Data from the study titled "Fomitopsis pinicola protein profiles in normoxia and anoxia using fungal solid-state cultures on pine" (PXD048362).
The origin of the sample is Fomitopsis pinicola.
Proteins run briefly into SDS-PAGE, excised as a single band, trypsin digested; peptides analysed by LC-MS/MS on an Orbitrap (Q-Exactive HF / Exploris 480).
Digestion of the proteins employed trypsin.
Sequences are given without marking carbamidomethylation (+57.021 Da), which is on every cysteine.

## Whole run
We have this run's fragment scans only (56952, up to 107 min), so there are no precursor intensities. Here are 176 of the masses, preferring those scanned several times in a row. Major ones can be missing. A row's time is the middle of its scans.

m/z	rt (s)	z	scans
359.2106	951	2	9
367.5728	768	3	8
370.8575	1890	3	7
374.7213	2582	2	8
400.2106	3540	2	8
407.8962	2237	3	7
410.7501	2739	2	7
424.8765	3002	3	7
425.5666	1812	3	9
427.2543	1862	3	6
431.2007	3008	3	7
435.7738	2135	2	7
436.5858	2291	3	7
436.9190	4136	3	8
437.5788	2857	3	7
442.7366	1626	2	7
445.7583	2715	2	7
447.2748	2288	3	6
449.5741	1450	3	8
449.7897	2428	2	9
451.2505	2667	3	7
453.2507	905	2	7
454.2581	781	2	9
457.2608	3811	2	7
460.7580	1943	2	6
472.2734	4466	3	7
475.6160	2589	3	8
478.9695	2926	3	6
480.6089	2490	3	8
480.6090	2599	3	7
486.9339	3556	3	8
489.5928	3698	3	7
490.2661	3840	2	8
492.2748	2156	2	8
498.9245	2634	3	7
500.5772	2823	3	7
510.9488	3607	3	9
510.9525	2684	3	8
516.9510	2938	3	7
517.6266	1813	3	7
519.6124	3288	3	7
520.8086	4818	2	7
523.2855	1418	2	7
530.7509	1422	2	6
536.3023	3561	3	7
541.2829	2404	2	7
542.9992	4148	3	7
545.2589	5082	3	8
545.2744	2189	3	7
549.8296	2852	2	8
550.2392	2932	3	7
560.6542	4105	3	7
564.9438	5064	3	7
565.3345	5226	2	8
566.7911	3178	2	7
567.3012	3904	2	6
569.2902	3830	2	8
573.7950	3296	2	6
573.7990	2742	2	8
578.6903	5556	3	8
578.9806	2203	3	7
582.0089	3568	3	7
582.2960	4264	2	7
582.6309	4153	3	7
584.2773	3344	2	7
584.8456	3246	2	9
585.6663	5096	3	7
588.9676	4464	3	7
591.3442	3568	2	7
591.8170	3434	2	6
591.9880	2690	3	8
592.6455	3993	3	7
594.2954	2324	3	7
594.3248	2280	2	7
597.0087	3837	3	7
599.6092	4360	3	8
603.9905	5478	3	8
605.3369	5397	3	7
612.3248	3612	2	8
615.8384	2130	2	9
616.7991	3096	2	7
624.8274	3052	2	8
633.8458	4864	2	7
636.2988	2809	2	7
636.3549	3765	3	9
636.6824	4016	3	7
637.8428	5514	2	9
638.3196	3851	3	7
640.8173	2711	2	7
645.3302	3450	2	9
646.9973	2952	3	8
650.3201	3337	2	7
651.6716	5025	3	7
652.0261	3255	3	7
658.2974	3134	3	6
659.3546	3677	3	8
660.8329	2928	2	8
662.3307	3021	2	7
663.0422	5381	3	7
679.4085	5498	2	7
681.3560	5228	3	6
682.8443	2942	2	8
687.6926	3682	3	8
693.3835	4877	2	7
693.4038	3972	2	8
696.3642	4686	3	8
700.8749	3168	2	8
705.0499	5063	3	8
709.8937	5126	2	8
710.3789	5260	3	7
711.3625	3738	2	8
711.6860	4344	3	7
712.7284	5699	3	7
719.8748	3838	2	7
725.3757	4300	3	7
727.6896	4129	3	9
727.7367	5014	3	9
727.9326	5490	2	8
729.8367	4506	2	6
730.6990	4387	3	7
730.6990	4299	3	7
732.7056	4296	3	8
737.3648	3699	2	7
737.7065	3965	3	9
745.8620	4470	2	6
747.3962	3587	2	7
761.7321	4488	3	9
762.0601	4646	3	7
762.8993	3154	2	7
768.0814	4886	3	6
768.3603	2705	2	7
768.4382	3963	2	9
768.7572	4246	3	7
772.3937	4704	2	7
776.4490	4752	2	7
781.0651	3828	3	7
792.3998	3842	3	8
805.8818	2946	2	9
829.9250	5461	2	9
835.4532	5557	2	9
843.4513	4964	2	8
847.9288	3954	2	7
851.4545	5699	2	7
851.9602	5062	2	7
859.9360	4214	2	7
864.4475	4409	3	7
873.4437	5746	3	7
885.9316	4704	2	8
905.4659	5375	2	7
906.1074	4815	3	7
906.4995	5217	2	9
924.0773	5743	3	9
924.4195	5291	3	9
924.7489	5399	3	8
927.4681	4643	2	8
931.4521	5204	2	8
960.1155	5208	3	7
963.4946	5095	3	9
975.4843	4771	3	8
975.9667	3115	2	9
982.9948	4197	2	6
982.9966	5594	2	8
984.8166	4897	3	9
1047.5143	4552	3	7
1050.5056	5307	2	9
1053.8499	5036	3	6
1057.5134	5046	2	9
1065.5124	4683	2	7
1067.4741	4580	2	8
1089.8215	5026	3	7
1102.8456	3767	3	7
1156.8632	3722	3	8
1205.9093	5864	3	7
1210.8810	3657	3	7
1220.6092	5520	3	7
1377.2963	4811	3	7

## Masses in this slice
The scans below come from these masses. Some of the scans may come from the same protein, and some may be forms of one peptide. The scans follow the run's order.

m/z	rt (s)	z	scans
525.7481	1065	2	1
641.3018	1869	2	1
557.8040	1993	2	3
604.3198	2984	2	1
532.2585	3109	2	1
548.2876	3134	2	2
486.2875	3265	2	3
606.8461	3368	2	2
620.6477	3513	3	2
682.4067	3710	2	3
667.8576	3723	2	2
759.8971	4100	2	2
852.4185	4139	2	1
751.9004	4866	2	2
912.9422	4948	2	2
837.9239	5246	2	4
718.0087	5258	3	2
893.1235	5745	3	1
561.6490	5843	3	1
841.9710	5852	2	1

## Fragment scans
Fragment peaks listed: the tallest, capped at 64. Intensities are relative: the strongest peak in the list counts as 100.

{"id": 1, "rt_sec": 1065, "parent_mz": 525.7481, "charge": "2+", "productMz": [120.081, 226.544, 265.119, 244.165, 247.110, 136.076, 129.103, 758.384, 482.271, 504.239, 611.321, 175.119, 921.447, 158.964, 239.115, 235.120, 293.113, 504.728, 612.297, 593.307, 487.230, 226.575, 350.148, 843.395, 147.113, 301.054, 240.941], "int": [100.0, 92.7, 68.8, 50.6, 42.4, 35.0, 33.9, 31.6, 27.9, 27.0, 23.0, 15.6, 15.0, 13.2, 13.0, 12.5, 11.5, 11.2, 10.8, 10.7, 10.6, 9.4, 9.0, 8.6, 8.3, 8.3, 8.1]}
Match: EYFETHPK
Estimated probability: 99%
Source protein: HMG box domain-containing protein (FOMPIDRAFT_1026247, S8F603, Fomitopsis schrenkii)
Fragment matches: 120.081 = imm F | 129.103 = y1-18 | 136.076 = imm Y | 147.113 = y1 | 235.120 = internal-HP | 239.115 = internal-TH | 244.165 = y2 | 265.119 = a2 | 293.113 = b2 | 482.271 = y4 | 593.307 = y5-18 | 611.321 = y5 | 758.384 = y6 | 921.447 = y7

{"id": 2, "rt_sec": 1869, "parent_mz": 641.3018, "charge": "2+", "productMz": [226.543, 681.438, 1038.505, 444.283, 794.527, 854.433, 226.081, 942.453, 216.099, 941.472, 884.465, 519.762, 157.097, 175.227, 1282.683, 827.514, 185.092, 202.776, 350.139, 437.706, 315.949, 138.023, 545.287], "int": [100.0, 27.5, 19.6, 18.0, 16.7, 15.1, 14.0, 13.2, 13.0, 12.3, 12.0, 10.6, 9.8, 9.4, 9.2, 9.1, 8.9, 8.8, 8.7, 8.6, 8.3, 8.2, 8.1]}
Match: ENPSSSLYDAAK
Estimated probability: 90%
Source protein: CBS domain-containing protein (FOMPIDRAFT_1113854, S8G1U0, Fomitopsis schrenkii)
Fragment matches: 216.099 = a2 | 226.081 = b2-18 | 519.762 = y10^2 | 854.433 = y8 | 941.472 = y9 | 1038.505 = y10

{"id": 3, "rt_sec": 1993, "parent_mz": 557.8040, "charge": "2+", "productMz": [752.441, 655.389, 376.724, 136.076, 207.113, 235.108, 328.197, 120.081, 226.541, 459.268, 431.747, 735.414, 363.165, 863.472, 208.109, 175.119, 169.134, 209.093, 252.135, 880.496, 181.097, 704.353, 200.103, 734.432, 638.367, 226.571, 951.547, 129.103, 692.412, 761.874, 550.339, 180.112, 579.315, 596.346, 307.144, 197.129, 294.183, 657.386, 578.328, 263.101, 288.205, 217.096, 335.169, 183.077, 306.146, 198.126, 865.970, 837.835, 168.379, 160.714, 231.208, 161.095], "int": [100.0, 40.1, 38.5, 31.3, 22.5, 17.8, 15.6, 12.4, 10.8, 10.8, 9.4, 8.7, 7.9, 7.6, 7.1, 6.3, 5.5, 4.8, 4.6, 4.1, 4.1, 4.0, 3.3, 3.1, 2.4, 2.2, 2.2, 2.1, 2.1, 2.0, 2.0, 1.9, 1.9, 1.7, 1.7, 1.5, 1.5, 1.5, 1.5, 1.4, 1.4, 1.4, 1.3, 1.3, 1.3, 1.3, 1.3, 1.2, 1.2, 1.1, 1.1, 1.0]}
Match: YAQPPVGNLR
Estimated probability: 99%
Source protein: Carboxylic ester hydrolase (FOMPIDRAFT_1156199, S8EJQ6, Fomitopsis schrenkii)
Fragment matches: 136.076 = imm Y | 169.134 = internal-PV-28 | 175.119 = y1 | 197.129 = internal-PV | 200.103 = internal-AQ | 207.113 = a2 | 217.096 = b2-18 | 235.108 = b2 | 288.205 = y2 | 294.183 = internal-PPV | 328.197 = y6^2 | 335.169 = a3 | 363.165 = b3 | 376.724 = y7^2 | 459.268 = y4 | 578.328 = internal-PPVGNL | 638.367 = y6-17 | 655.389 = y6 | 735.414 = y7-17 | 752.441 = y7 | 863.472 = y8-17 | 880.496 = y8

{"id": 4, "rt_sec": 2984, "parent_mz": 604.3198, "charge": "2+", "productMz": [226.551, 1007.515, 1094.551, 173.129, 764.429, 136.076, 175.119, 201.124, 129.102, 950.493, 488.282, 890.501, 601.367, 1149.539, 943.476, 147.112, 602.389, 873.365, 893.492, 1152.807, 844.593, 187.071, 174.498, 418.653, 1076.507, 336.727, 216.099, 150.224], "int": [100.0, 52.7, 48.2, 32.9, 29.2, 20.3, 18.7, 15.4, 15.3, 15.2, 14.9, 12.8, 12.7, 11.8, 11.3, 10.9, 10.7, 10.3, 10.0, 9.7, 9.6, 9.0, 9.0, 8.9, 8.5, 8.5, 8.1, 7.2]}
Match: LSGGEYIALER
Estimated probability: 99%
Source protein: AMP-dependent synthetase/ligase domain-containing protein (FOMPIDRAFT_1025485, S8DUH5, Fomitopsis schrenkii)
Fragment matches: 136.076 = imm Y | 173.129 = a2 | 175.119 = y1 | 187.071 = internal-GE | 201.124 = b2 | 488.282 = y4 | 601.367 = y5 | 764.429 = y6 | 950.493 = y8 | 1007.515 = y9 | 1094.551 = y10

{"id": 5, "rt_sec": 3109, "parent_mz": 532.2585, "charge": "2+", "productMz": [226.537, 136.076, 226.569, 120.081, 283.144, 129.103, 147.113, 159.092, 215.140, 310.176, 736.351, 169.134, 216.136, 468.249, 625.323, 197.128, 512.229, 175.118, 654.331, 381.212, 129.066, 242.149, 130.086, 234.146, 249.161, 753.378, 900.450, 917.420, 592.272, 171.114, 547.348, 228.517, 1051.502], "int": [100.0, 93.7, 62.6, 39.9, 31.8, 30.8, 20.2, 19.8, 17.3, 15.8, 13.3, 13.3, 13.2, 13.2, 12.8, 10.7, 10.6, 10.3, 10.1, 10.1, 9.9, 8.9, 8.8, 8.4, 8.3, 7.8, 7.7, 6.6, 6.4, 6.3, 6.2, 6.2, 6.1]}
Match: YFQLSDYK
Estimated probability: 99%
Source protein: AMP-dependent synthetase/ligase domain-containing protein (FOMPIDRAFT_1025485, S8DUH5, Fomitopsis schrenkii)
Fragment matches: 120.081 = imm F | 129.103 = y1-18 | 130.086 = y1-17 | 136.076 = imm Y | 147.113 = y1 | 242.149 = internal-QL | 283.144 = a2 | 310.176 = y2 | 512.229 = y4 | 625.323 = y5 | 736.351 = y6-17 | 753.378 = y6 | 900.450 = y7 | 917.420 = b7

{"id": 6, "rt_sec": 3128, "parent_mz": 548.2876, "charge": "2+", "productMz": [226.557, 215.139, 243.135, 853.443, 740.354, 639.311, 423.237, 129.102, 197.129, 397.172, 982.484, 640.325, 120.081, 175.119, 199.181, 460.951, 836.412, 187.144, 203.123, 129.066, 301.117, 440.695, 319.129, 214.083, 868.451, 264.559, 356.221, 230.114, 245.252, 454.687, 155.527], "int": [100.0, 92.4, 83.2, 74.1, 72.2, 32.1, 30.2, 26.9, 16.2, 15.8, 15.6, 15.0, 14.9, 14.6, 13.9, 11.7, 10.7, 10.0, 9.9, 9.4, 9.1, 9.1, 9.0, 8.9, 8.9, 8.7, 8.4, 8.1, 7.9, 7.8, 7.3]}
Match: LEITTDTFR
Estimated probability: 99%
Source protein: Carboxylic ester hydrolase (FOMPIDRAFT_1156199, S8EJQ6, Fomitopsis schrenkii)
Fragment matches: 120.081 = imm F | 175.119 = y1 | 215.139 = a2 | 243.135 = b2 | 356.221 = b3 | 423.237 = y3 | 639.311 = y5 | 740.354 = y6 | 836.412 = y7-17 | 853.443 = y7 | 982.484 = y8

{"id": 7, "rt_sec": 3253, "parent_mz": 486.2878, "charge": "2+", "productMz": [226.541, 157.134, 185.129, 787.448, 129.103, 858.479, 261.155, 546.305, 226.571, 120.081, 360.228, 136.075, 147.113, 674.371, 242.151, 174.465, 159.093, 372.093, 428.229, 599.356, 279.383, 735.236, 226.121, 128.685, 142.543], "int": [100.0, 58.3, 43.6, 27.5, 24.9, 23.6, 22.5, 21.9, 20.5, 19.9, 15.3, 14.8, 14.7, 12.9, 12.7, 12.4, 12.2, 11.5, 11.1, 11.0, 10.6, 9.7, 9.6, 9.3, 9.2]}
Match: LALQWVNK
Estimated probability: 99%
Source protein: Carboxylic ester hydrolase (FOMPIDRAFT_1156199, S8EJQ6, Fomitopsis schrenkii)
Fragment matches: 129.103 = y1-18 | 147.113 = y1 | 157.134 = a2 | 159.093 = imm W | 185.129 = b2 | 242.151 = internal-LQ | 261.155 = y2 | 360.228 = y3 | 428.229 = internal-LQW | 546.305 = y4 | 674.371 = y5 | 787.448 = y6 | 858.479 = y7

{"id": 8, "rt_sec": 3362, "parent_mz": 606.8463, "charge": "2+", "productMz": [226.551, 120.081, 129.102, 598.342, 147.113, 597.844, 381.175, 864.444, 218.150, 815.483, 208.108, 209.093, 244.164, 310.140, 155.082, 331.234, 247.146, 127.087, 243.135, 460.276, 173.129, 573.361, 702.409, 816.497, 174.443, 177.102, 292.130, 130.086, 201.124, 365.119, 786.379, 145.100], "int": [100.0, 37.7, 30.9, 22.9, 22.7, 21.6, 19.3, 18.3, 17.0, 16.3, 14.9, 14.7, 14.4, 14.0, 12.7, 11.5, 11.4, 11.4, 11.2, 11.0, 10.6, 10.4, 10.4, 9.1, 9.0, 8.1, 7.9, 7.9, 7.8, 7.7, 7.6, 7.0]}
Match: QPTALELELAK
Estimated probability: 99%
Source protein: Flavodoxin-like domain-containing protein (FOMPIDRAFT_100095, S8FHW4, Fomitopsis schrenkii)
Fragment matches: 129.102 = y1-18 | 130.086 = y1-17 | 147.113 = y1 | 201.124 = y2-17 | 208.108 = b2-18 | 209.093 = b2-17 | 218.150 = y2 | 243.135 = internal-LE | 310.140 = b3-17 | 331.234 = y3 | 381.175 = b4-17 | 460.276 = y4 | 573.361 = y5 | 597.844 = prec-18^2 | 598.342 = prec-18^2+i | 702.409 = y6 | 815.483 = y7 | 864.444 = b8-18

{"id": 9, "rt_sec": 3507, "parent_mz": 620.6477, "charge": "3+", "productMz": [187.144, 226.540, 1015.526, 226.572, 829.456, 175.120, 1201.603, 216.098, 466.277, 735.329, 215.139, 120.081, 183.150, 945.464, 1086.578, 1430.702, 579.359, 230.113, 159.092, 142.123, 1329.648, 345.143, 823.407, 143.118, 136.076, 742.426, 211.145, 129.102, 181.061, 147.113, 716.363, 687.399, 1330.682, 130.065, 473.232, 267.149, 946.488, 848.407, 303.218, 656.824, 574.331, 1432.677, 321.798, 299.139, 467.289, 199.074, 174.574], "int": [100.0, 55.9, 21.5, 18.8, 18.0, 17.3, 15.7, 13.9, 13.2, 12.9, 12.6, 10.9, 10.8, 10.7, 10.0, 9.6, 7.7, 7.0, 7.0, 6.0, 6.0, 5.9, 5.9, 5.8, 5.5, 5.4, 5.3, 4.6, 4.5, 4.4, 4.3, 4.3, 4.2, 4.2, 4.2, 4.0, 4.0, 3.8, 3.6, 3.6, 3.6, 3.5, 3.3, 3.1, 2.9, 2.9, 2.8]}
Match: TISQTQDAWSYIYKR
Estimated probability: 99%
Source protein: Carboxylic ester hydrolase (FOMPIDRAFT_1156199, S8EJQ6, Fomitopsis schrenkii)
Fragment matches: 136.076 = imm Y | 159.092 = imm W | 175.120 = y1 | 187.144 = a2 | 215.139 = b2 | 216.098 = internal-SQ | 230.113 = internal-QT | 303.218 = y2 | 345.143 = internal-TQD | 466.277 = y3 | 579.359 = y4 | 656.824 = y10-17^2 | 742.426 = y5 | 823.407 = y13^2 | 829.456 = y6 | 1015.526 = y7 | 1086.578 = y8 | 1201.603 = y9 | 1329.648 = y10 | 1430.702 = y11

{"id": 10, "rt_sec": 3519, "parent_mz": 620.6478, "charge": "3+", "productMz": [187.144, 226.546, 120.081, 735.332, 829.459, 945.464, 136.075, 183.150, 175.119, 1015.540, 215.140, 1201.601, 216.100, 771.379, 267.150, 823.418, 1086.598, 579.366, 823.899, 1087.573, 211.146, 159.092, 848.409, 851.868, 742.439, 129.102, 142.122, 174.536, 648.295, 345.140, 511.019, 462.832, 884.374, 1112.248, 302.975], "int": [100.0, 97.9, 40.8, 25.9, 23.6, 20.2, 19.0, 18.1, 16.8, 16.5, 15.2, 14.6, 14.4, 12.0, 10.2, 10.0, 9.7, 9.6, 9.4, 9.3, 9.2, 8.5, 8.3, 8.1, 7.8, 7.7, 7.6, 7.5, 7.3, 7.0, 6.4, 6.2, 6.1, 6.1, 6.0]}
The same precursor as scan 9 and at about the same time. Shared peaks include scan 9's b2, y1, y4, y5, y6, y7, y9 and y13^2.
Match: TISQTQDAWSYIYKR
Estimated probability: 99%
Source protein: Carboxylic ester hydrolase (FOMPIDRAFT_1156199, S8EJQ6, Fomitopsis schrenkii)
Fragment matches: 136.075 = imm Y | 159.092 = imm W | 175.119 = y1 | 187.144 = a2 | 215.140 = b2 | 216.100 = internal-SQ | 345.140 = internal-TQD | 579.366 = y4 | 742.439 = y5 | 771.379 = y12-17^2 | 823.418 = y13^2 | 829.459 = y6 | 1015.540 = y7 | 1201.601 = y9

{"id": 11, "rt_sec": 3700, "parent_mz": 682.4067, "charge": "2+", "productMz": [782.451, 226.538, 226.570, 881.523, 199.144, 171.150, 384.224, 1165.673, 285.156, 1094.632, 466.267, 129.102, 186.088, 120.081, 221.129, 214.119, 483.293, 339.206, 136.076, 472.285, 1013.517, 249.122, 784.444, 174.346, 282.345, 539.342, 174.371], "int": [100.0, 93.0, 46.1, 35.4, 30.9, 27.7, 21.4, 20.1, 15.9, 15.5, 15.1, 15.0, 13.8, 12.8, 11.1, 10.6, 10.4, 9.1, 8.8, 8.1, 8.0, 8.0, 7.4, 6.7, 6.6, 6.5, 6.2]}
Match: VVANVVPNVPSLR
Estimated probability: 99%
Source protein: AMP-dependent synthetase/ligase domain-containing protein (FOMPIDRAFT_1025485, S8DUH5, Fomitopsis schrenkii)
Fragment matches: 171.150 = a2 | 186.088 = internal-AN | 199.144 = b2 | 214.119 = internal-NV | 285.156 = internal-VAN | 384.224 = b4 | 466.267 = b5-17 | 472.285 = y4 | 483.293 = b5 | 782.451 = y7 | 881.523 = y8 | 1094.632 = y10 | 1165.673 = y11

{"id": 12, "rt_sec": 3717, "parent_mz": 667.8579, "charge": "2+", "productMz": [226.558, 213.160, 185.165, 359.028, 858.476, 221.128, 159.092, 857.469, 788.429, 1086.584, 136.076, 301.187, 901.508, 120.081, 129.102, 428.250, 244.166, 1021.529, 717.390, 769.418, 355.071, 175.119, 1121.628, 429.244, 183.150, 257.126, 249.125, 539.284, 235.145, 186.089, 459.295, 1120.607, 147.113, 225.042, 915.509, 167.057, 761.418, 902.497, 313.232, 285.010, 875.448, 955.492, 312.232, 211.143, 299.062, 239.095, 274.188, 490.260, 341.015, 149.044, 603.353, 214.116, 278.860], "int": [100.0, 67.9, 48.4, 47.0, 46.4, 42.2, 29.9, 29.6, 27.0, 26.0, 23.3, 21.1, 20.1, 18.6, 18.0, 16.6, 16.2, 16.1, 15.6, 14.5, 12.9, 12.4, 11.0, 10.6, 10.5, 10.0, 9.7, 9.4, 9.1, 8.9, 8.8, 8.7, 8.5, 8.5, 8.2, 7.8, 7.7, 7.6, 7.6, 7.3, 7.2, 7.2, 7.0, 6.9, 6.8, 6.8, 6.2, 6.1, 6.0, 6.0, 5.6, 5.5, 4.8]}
Match: TFGQLANLSEVR
Estimated probability: 99%
Source protein: Flavodoxin-like domain-containing protein (FOMPIDRAFT_100095, S8FHW4, Fomitopsis schrenkii)
Fragment matches: 120.081 = imm F | 175.119 = y1 | 221.128 = a2 | 249.125 = b2 | 274.188 = y2 | 490.260 = y4 | 603.353 = y5 | 717.390 = y6 | 788.429 = y7 | 901.508 = y8 | 1086.584 = y10

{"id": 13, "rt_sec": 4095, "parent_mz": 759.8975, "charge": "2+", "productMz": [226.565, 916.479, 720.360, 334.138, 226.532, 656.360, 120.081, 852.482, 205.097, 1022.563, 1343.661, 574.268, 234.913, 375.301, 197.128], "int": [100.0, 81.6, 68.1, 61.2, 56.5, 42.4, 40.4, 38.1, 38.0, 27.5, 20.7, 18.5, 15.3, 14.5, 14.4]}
Match: FGEVGLPVPSM[Oxidation]EIK
Estimated probability: 90%
Source protein: AMP-dependent synthetase/ligase domain-containing protein (FOMPIDRAFT_1025485, S8DUH5, Fomitopsis schrenkii)
Fragment matches: 120.081 = imm F | 197.128 = internal-PV | 205.097 = b2 | 334.138 = b3 | 656.360 = y6-64 | 720.360 = y6 | 852.482 = y8-64 | 916.479 = y8

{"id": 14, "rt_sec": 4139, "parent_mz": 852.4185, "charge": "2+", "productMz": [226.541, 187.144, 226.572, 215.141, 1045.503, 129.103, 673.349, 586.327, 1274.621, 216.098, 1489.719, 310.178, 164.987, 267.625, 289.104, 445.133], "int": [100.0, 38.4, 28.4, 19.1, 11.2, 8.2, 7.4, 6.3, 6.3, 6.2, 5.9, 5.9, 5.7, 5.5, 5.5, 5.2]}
Relative to scan 9, the neutral mass is about 156.10 Da lighter. The peaks in common include that scan's b2. Moved by the same mass: that scan's y3 to 310.178 (y2 here), y5 to 586.327 (y4 here), y9 to 1045.503 (y8 here), y11 to 1274.621 (y10 here).
Match: TISQTQDAWSYIYK
Estimated probability: 90%
Source protein: Carboxylic ester hydrolase (FOMPIDRAFT_1156199, S8EJQ6, Fomitopsis schrenkii)
Fragment matches: 129.103 = y1-18 | 187.144 = a2 | 215.141 = b2 | 310.178 = y2 | 586.327 = y4 | 1045.503 = y8 | 1274.621 = y10 | 1489.719 = y12

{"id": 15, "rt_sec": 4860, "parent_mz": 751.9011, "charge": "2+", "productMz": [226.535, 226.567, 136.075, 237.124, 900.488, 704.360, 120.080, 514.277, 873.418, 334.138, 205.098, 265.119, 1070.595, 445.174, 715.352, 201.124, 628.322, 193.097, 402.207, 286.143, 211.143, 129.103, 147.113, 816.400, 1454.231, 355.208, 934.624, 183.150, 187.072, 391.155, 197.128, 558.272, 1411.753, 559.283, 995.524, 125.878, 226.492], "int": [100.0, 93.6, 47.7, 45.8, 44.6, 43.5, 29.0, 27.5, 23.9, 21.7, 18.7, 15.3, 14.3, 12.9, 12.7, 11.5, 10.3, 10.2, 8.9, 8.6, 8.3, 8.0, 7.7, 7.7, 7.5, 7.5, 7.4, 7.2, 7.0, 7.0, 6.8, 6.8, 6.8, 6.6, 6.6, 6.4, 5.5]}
Against scan 13, this peptide measures about 15.99 Da lighter. Recurring here: that scan's b2 and b3. Moved by the same mass: scan 13's y6 to 704.360, y8 to 900.488.
Match: FGEVGLPVPSMEIK
Estimated probability: 90%
Source protein: AMP-dependent synthetase/ligase domain-containing protein (FOMPIDRAFT_1025485, S8DUH5, Fomitopsis schrenkii)
Fragment matches: 120.080 = imm F | 129.103 = y1-18 | 147.113 = y1 | 205.098 = b2 | 286.143 = internal-GEV | 334.138 = b3 | 445.174 = internal-PSME | 704.360 = y6 | 900.488 = y8 | 1070.595 = y10

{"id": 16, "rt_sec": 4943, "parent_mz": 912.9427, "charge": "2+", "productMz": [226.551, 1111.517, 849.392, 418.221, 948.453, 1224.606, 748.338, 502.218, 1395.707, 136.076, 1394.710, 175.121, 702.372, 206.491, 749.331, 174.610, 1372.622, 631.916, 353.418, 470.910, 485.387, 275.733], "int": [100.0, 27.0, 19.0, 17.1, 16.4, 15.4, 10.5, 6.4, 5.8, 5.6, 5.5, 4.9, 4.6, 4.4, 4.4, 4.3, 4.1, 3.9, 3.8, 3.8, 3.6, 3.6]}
Match: VDDTGLLYVTGTGDWGR
Estimated probability: 85%
Fragment matches: 136.076 = imm Y | 175.121 = y1 | 418.221 = y3 | 748.338 = y7 | 849.392 = y8 | 948.453 = y9 | 1111.517 = y10 | 1224.606 = y11 | 1394.710 = y13 | 1395.707 = y13+i

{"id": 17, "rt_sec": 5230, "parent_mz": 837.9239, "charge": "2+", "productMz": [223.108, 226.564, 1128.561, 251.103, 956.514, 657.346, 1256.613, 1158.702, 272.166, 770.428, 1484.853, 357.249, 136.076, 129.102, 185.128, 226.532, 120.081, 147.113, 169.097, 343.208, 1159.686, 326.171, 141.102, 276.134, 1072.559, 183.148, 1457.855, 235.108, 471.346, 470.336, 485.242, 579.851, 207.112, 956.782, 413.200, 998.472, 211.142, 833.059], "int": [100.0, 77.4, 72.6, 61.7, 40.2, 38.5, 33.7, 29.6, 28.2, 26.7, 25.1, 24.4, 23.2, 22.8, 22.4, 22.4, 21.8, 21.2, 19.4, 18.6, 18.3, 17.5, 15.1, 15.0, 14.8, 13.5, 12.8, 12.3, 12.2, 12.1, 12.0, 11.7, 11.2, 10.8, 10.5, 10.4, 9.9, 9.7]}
Match: LASFQGDWLWQAPR
Estimated probability: 99%
Source protein: Carboxylic ester hydrolase (FOMPIDRAFT_1156199, S8EJQ6, Fomitopsis schrenkii)
Fragment matches: 120.081 = imm F | 185.128 = b2 | 343.208 = y3 | 657.346 = y5 | 770.428 = y6 | 956.514 = y7 | 1128.561 = y9 | 1256.613 = y10

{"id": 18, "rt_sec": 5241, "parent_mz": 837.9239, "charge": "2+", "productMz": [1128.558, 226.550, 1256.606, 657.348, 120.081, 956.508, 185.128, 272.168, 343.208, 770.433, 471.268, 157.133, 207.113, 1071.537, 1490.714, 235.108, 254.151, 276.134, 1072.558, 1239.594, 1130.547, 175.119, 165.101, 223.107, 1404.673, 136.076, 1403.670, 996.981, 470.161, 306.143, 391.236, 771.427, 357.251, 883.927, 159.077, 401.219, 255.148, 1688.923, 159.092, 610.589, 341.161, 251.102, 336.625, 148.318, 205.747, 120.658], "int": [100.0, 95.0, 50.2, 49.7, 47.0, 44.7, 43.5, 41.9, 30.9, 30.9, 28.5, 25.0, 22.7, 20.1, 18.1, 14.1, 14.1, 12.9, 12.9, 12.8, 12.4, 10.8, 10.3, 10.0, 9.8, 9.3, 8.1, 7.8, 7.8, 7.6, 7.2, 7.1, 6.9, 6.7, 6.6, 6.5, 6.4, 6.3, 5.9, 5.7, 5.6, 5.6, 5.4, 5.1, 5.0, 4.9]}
The same precursor as scan 17 and at about the same time. Shared peaks include scan 17's b2, y3, y5, y6, y7, y9 and y10.
Match: LASFQGDWLWQAPR
Estimated probability: 99%
Source protein: Carboxylic ester hydrolase (FOMPIDRAFT_1156199, S8EJQ6, Fomitopsis schrenkii)
Fragment matches: 120.081 = imm F | 157.133 = a2 | 159.077 = internal-AS | 159.092 = imm W | 175.119 = y1 | 185.128 = b2 | 207.113 = internal-SF-28 | 235.108 = internal-SF | 254.151 = b3-18 | 255.148 = y2-17 | 272.168 = y2 | 276.134 = internal-FQ | 306.143 = internal-ASF | 343.208 = y3 | 401.219 = b4-18 | 471.268 = y4 | 657.348 = y5 | 770.433 = y6 | 956.508 = y7 | 1071.537 = y8 | 1128.558 = y9 | 1239.594 = y10-17 | 1256.606 = y10 | 1403.670 = b12 | 1404.673 = b12+i | 1490.714 = y12

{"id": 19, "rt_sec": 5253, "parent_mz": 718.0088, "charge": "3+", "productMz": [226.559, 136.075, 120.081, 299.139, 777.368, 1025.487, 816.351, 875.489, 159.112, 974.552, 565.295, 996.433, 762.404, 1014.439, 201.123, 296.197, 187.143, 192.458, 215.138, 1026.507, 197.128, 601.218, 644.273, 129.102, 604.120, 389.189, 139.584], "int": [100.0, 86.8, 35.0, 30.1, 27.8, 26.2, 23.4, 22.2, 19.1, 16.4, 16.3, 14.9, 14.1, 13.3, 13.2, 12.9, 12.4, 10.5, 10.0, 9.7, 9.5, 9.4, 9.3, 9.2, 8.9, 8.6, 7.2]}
Match: RDDLNSDPTIFTPDGWFR
Estimated probability: 90%
Source protein: AMP-dependent synthetase/ligase domain-containing protein (FOMPIDRAFT_1025485, S8DUH5, Fomitopsis schrenkii)
Fragment matches: 120.081 = imm F | 299.139 = b5-17^2 | 389.189 = y6^2 | 565.295 = y4 | 777.368 = y6 | 816.351 = b7 | 996.433 = b9-18 | 1025.487 = y8

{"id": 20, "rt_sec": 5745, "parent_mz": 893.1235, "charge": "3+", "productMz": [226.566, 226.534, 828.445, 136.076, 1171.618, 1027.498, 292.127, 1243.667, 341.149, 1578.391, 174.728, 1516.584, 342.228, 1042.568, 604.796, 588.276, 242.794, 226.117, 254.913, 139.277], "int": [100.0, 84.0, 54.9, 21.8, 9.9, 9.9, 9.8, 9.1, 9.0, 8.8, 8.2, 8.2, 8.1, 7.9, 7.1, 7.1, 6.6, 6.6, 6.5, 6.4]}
Match: SGVESAGGSVTIYQVAETLPQDVLEK
Estimated probability: 60%
Source protein: Flavodoxin-like domain-containing protein (FOMPIDRAFT_100095, S8FHW4, Fomitopsis schrenkii), if the peptide is right
Fragment matches: 136.076 = imm Y | 226.117 = b3-18 | 828.445 = y7 | 1027.498 = b12-18 | 1042.568 = y9 | 1171.618 = y10

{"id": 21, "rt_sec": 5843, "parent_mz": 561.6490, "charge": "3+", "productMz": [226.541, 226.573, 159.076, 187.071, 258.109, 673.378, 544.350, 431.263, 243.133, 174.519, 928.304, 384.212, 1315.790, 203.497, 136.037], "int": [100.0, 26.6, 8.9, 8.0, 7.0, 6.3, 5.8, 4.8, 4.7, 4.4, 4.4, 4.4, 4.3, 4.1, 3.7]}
Match: DAAVEIAGGLLELGVQK
Estimated probability: 90%
Source protein: AMP-dependent synthetase/ligase domain-containing protein (FOMPIDRAFT_1025485, S8DUH5, Fomitopsis schrenkii)
Fragment matches: 159.076 = a2 | 187.071 = b2 | 258.109 = b3 | 431.263 = y4 | 544.350 = y5 | 673.378 = y6

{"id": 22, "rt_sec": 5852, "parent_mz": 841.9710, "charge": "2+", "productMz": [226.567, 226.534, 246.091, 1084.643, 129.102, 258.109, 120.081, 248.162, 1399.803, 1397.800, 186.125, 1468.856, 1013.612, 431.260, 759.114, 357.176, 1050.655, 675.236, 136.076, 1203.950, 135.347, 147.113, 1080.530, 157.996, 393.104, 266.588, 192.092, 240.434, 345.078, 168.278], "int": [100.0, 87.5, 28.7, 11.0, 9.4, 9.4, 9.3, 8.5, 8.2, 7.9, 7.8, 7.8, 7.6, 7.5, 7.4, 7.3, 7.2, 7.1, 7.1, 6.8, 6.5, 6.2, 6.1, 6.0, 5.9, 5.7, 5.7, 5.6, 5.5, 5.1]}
Match: DAAVEIAGGLLELGVQK
Estimated probability: 90%
Source protein: AMP-dependent synthetase/ligase domain-containing protein (FOMPIDRAFT_1025485, S8DUH5, Fomitopsis schrenkii)
Fragment matches: 129.102 = y1-18 | 147.113 = y1 | 258.109 = b3 | 357.176 = b4 | 431.260 = y4 | 1013.612 = y10 | 1084.643 = y11

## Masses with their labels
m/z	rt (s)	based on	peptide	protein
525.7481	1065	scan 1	EYFETHPK	HMG box domain-containing protein (S8F603)
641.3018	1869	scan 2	ENPSSSLYDAAK	CBS domain-containing protein (S8G1U0)
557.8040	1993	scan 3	YAQPPVGNLR	Carboxylic ester hydrolase (S8EJQ6)
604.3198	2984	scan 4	LSGGEYIALER	AMP-dependent synthetase/ligase domain-containing protein (S8DUH5)
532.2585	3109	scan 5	YFQLSDYK	AMP-dependent synthetase/ligase domain-containing protein (S8DUH5)
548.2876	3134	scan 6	LEITTDTFR	Carboxylic ester hydrolase (S8EJQ6)
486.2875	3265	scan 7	LALQWVNK	Carboxylic ester hydrolase (S8EJQ6)
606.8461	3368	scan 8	QPTALELELAK	Flavodoxin-like domain-containing protein (S8FHW4)
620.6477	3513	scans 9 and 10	TISQTQDAWSYIYKR	Carboxylic ester hydrolase (S8EJQ6)
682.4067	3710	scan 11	VVANVVPNVPSLR	AMP-dependent synthetase/ligase domain-containing protein (S8DUH5)
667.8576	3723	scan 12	TFGQLANLSEVR	Flavodoxin-like domain-containing protein (S8FHW4)
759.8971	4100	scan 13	FGEVGLPVPSM[Oxidation]EIK	AMP-dependent synthetase/ligase domain-containing protein (S8DUH5)
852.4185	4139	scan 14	TISQTQDAWSYIYK	Carboxylic ester hydrolase (S8EJQ6)
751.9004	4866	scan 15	FGEVGLPVPSMEIK	AMP-dependent synthetase/ligase domain-containing protein (S8DUH5)
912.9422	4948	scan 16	VDDTGLLYVTGTGDWGR	-
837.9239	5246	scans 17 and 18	LASFQGDWLWQAPR	Carboxylic ester hydrolase (S8EJQ6)
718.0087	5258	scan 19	RDDLNSDPTIFTPDGWFR	AMP-dependent synthetase/ligase domain-containing protein (S8DUH5)
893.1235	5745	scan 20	SGVESAGGSVTIYQVAETLPQDVLEK (uncertain)	Flavodoxin-like domain-containing protein (S8FHW4), if the peptide is right
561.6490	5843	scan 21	DAAVEIAGGLLELGVQK	AMP-dependent synthetase/ligase domain-containing protein (S8DUH5)
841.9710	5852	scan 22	DAAVEIAGGLLELGVQK	AMP-dependent synthetase/ligase domain-containing protein (S8DUH5)

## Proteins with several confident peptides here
- Scans 3, 6, 7, 9, 10, 14, 17 and 18: 6 peptides of Carboxylic ester hydrolase (FOMPIDRAFT_1156199, S8EJQ6, Fomitopsis schrenkii). These scans cover residues 57-66, 204-211, 421-434, 440-454 and 533-541 of its 556 residues.
- Scans 4, 5, 11, 13, 15, 19, 21 and 22: 6 peptides of AMP-dependent synthetase/ligase domain-containing protein (FOMPIDRAFT_1025485, S8DUH5, Fomitopsis schrenkii). These scans cover residues 45-52, 61-77, 138-150, 411-424, 458-475 and 500-510 of its 638 residues.
- Scans 8 and 12: 2 peptides of Flavodoxin-like domain-containing protein (FOMPIDRAFT_100095, S8FHW4, Fomitopsis schrenkii). These scans cover residues 190-201 and 219-229 of its 244 residues. Scan 20 may belong here too.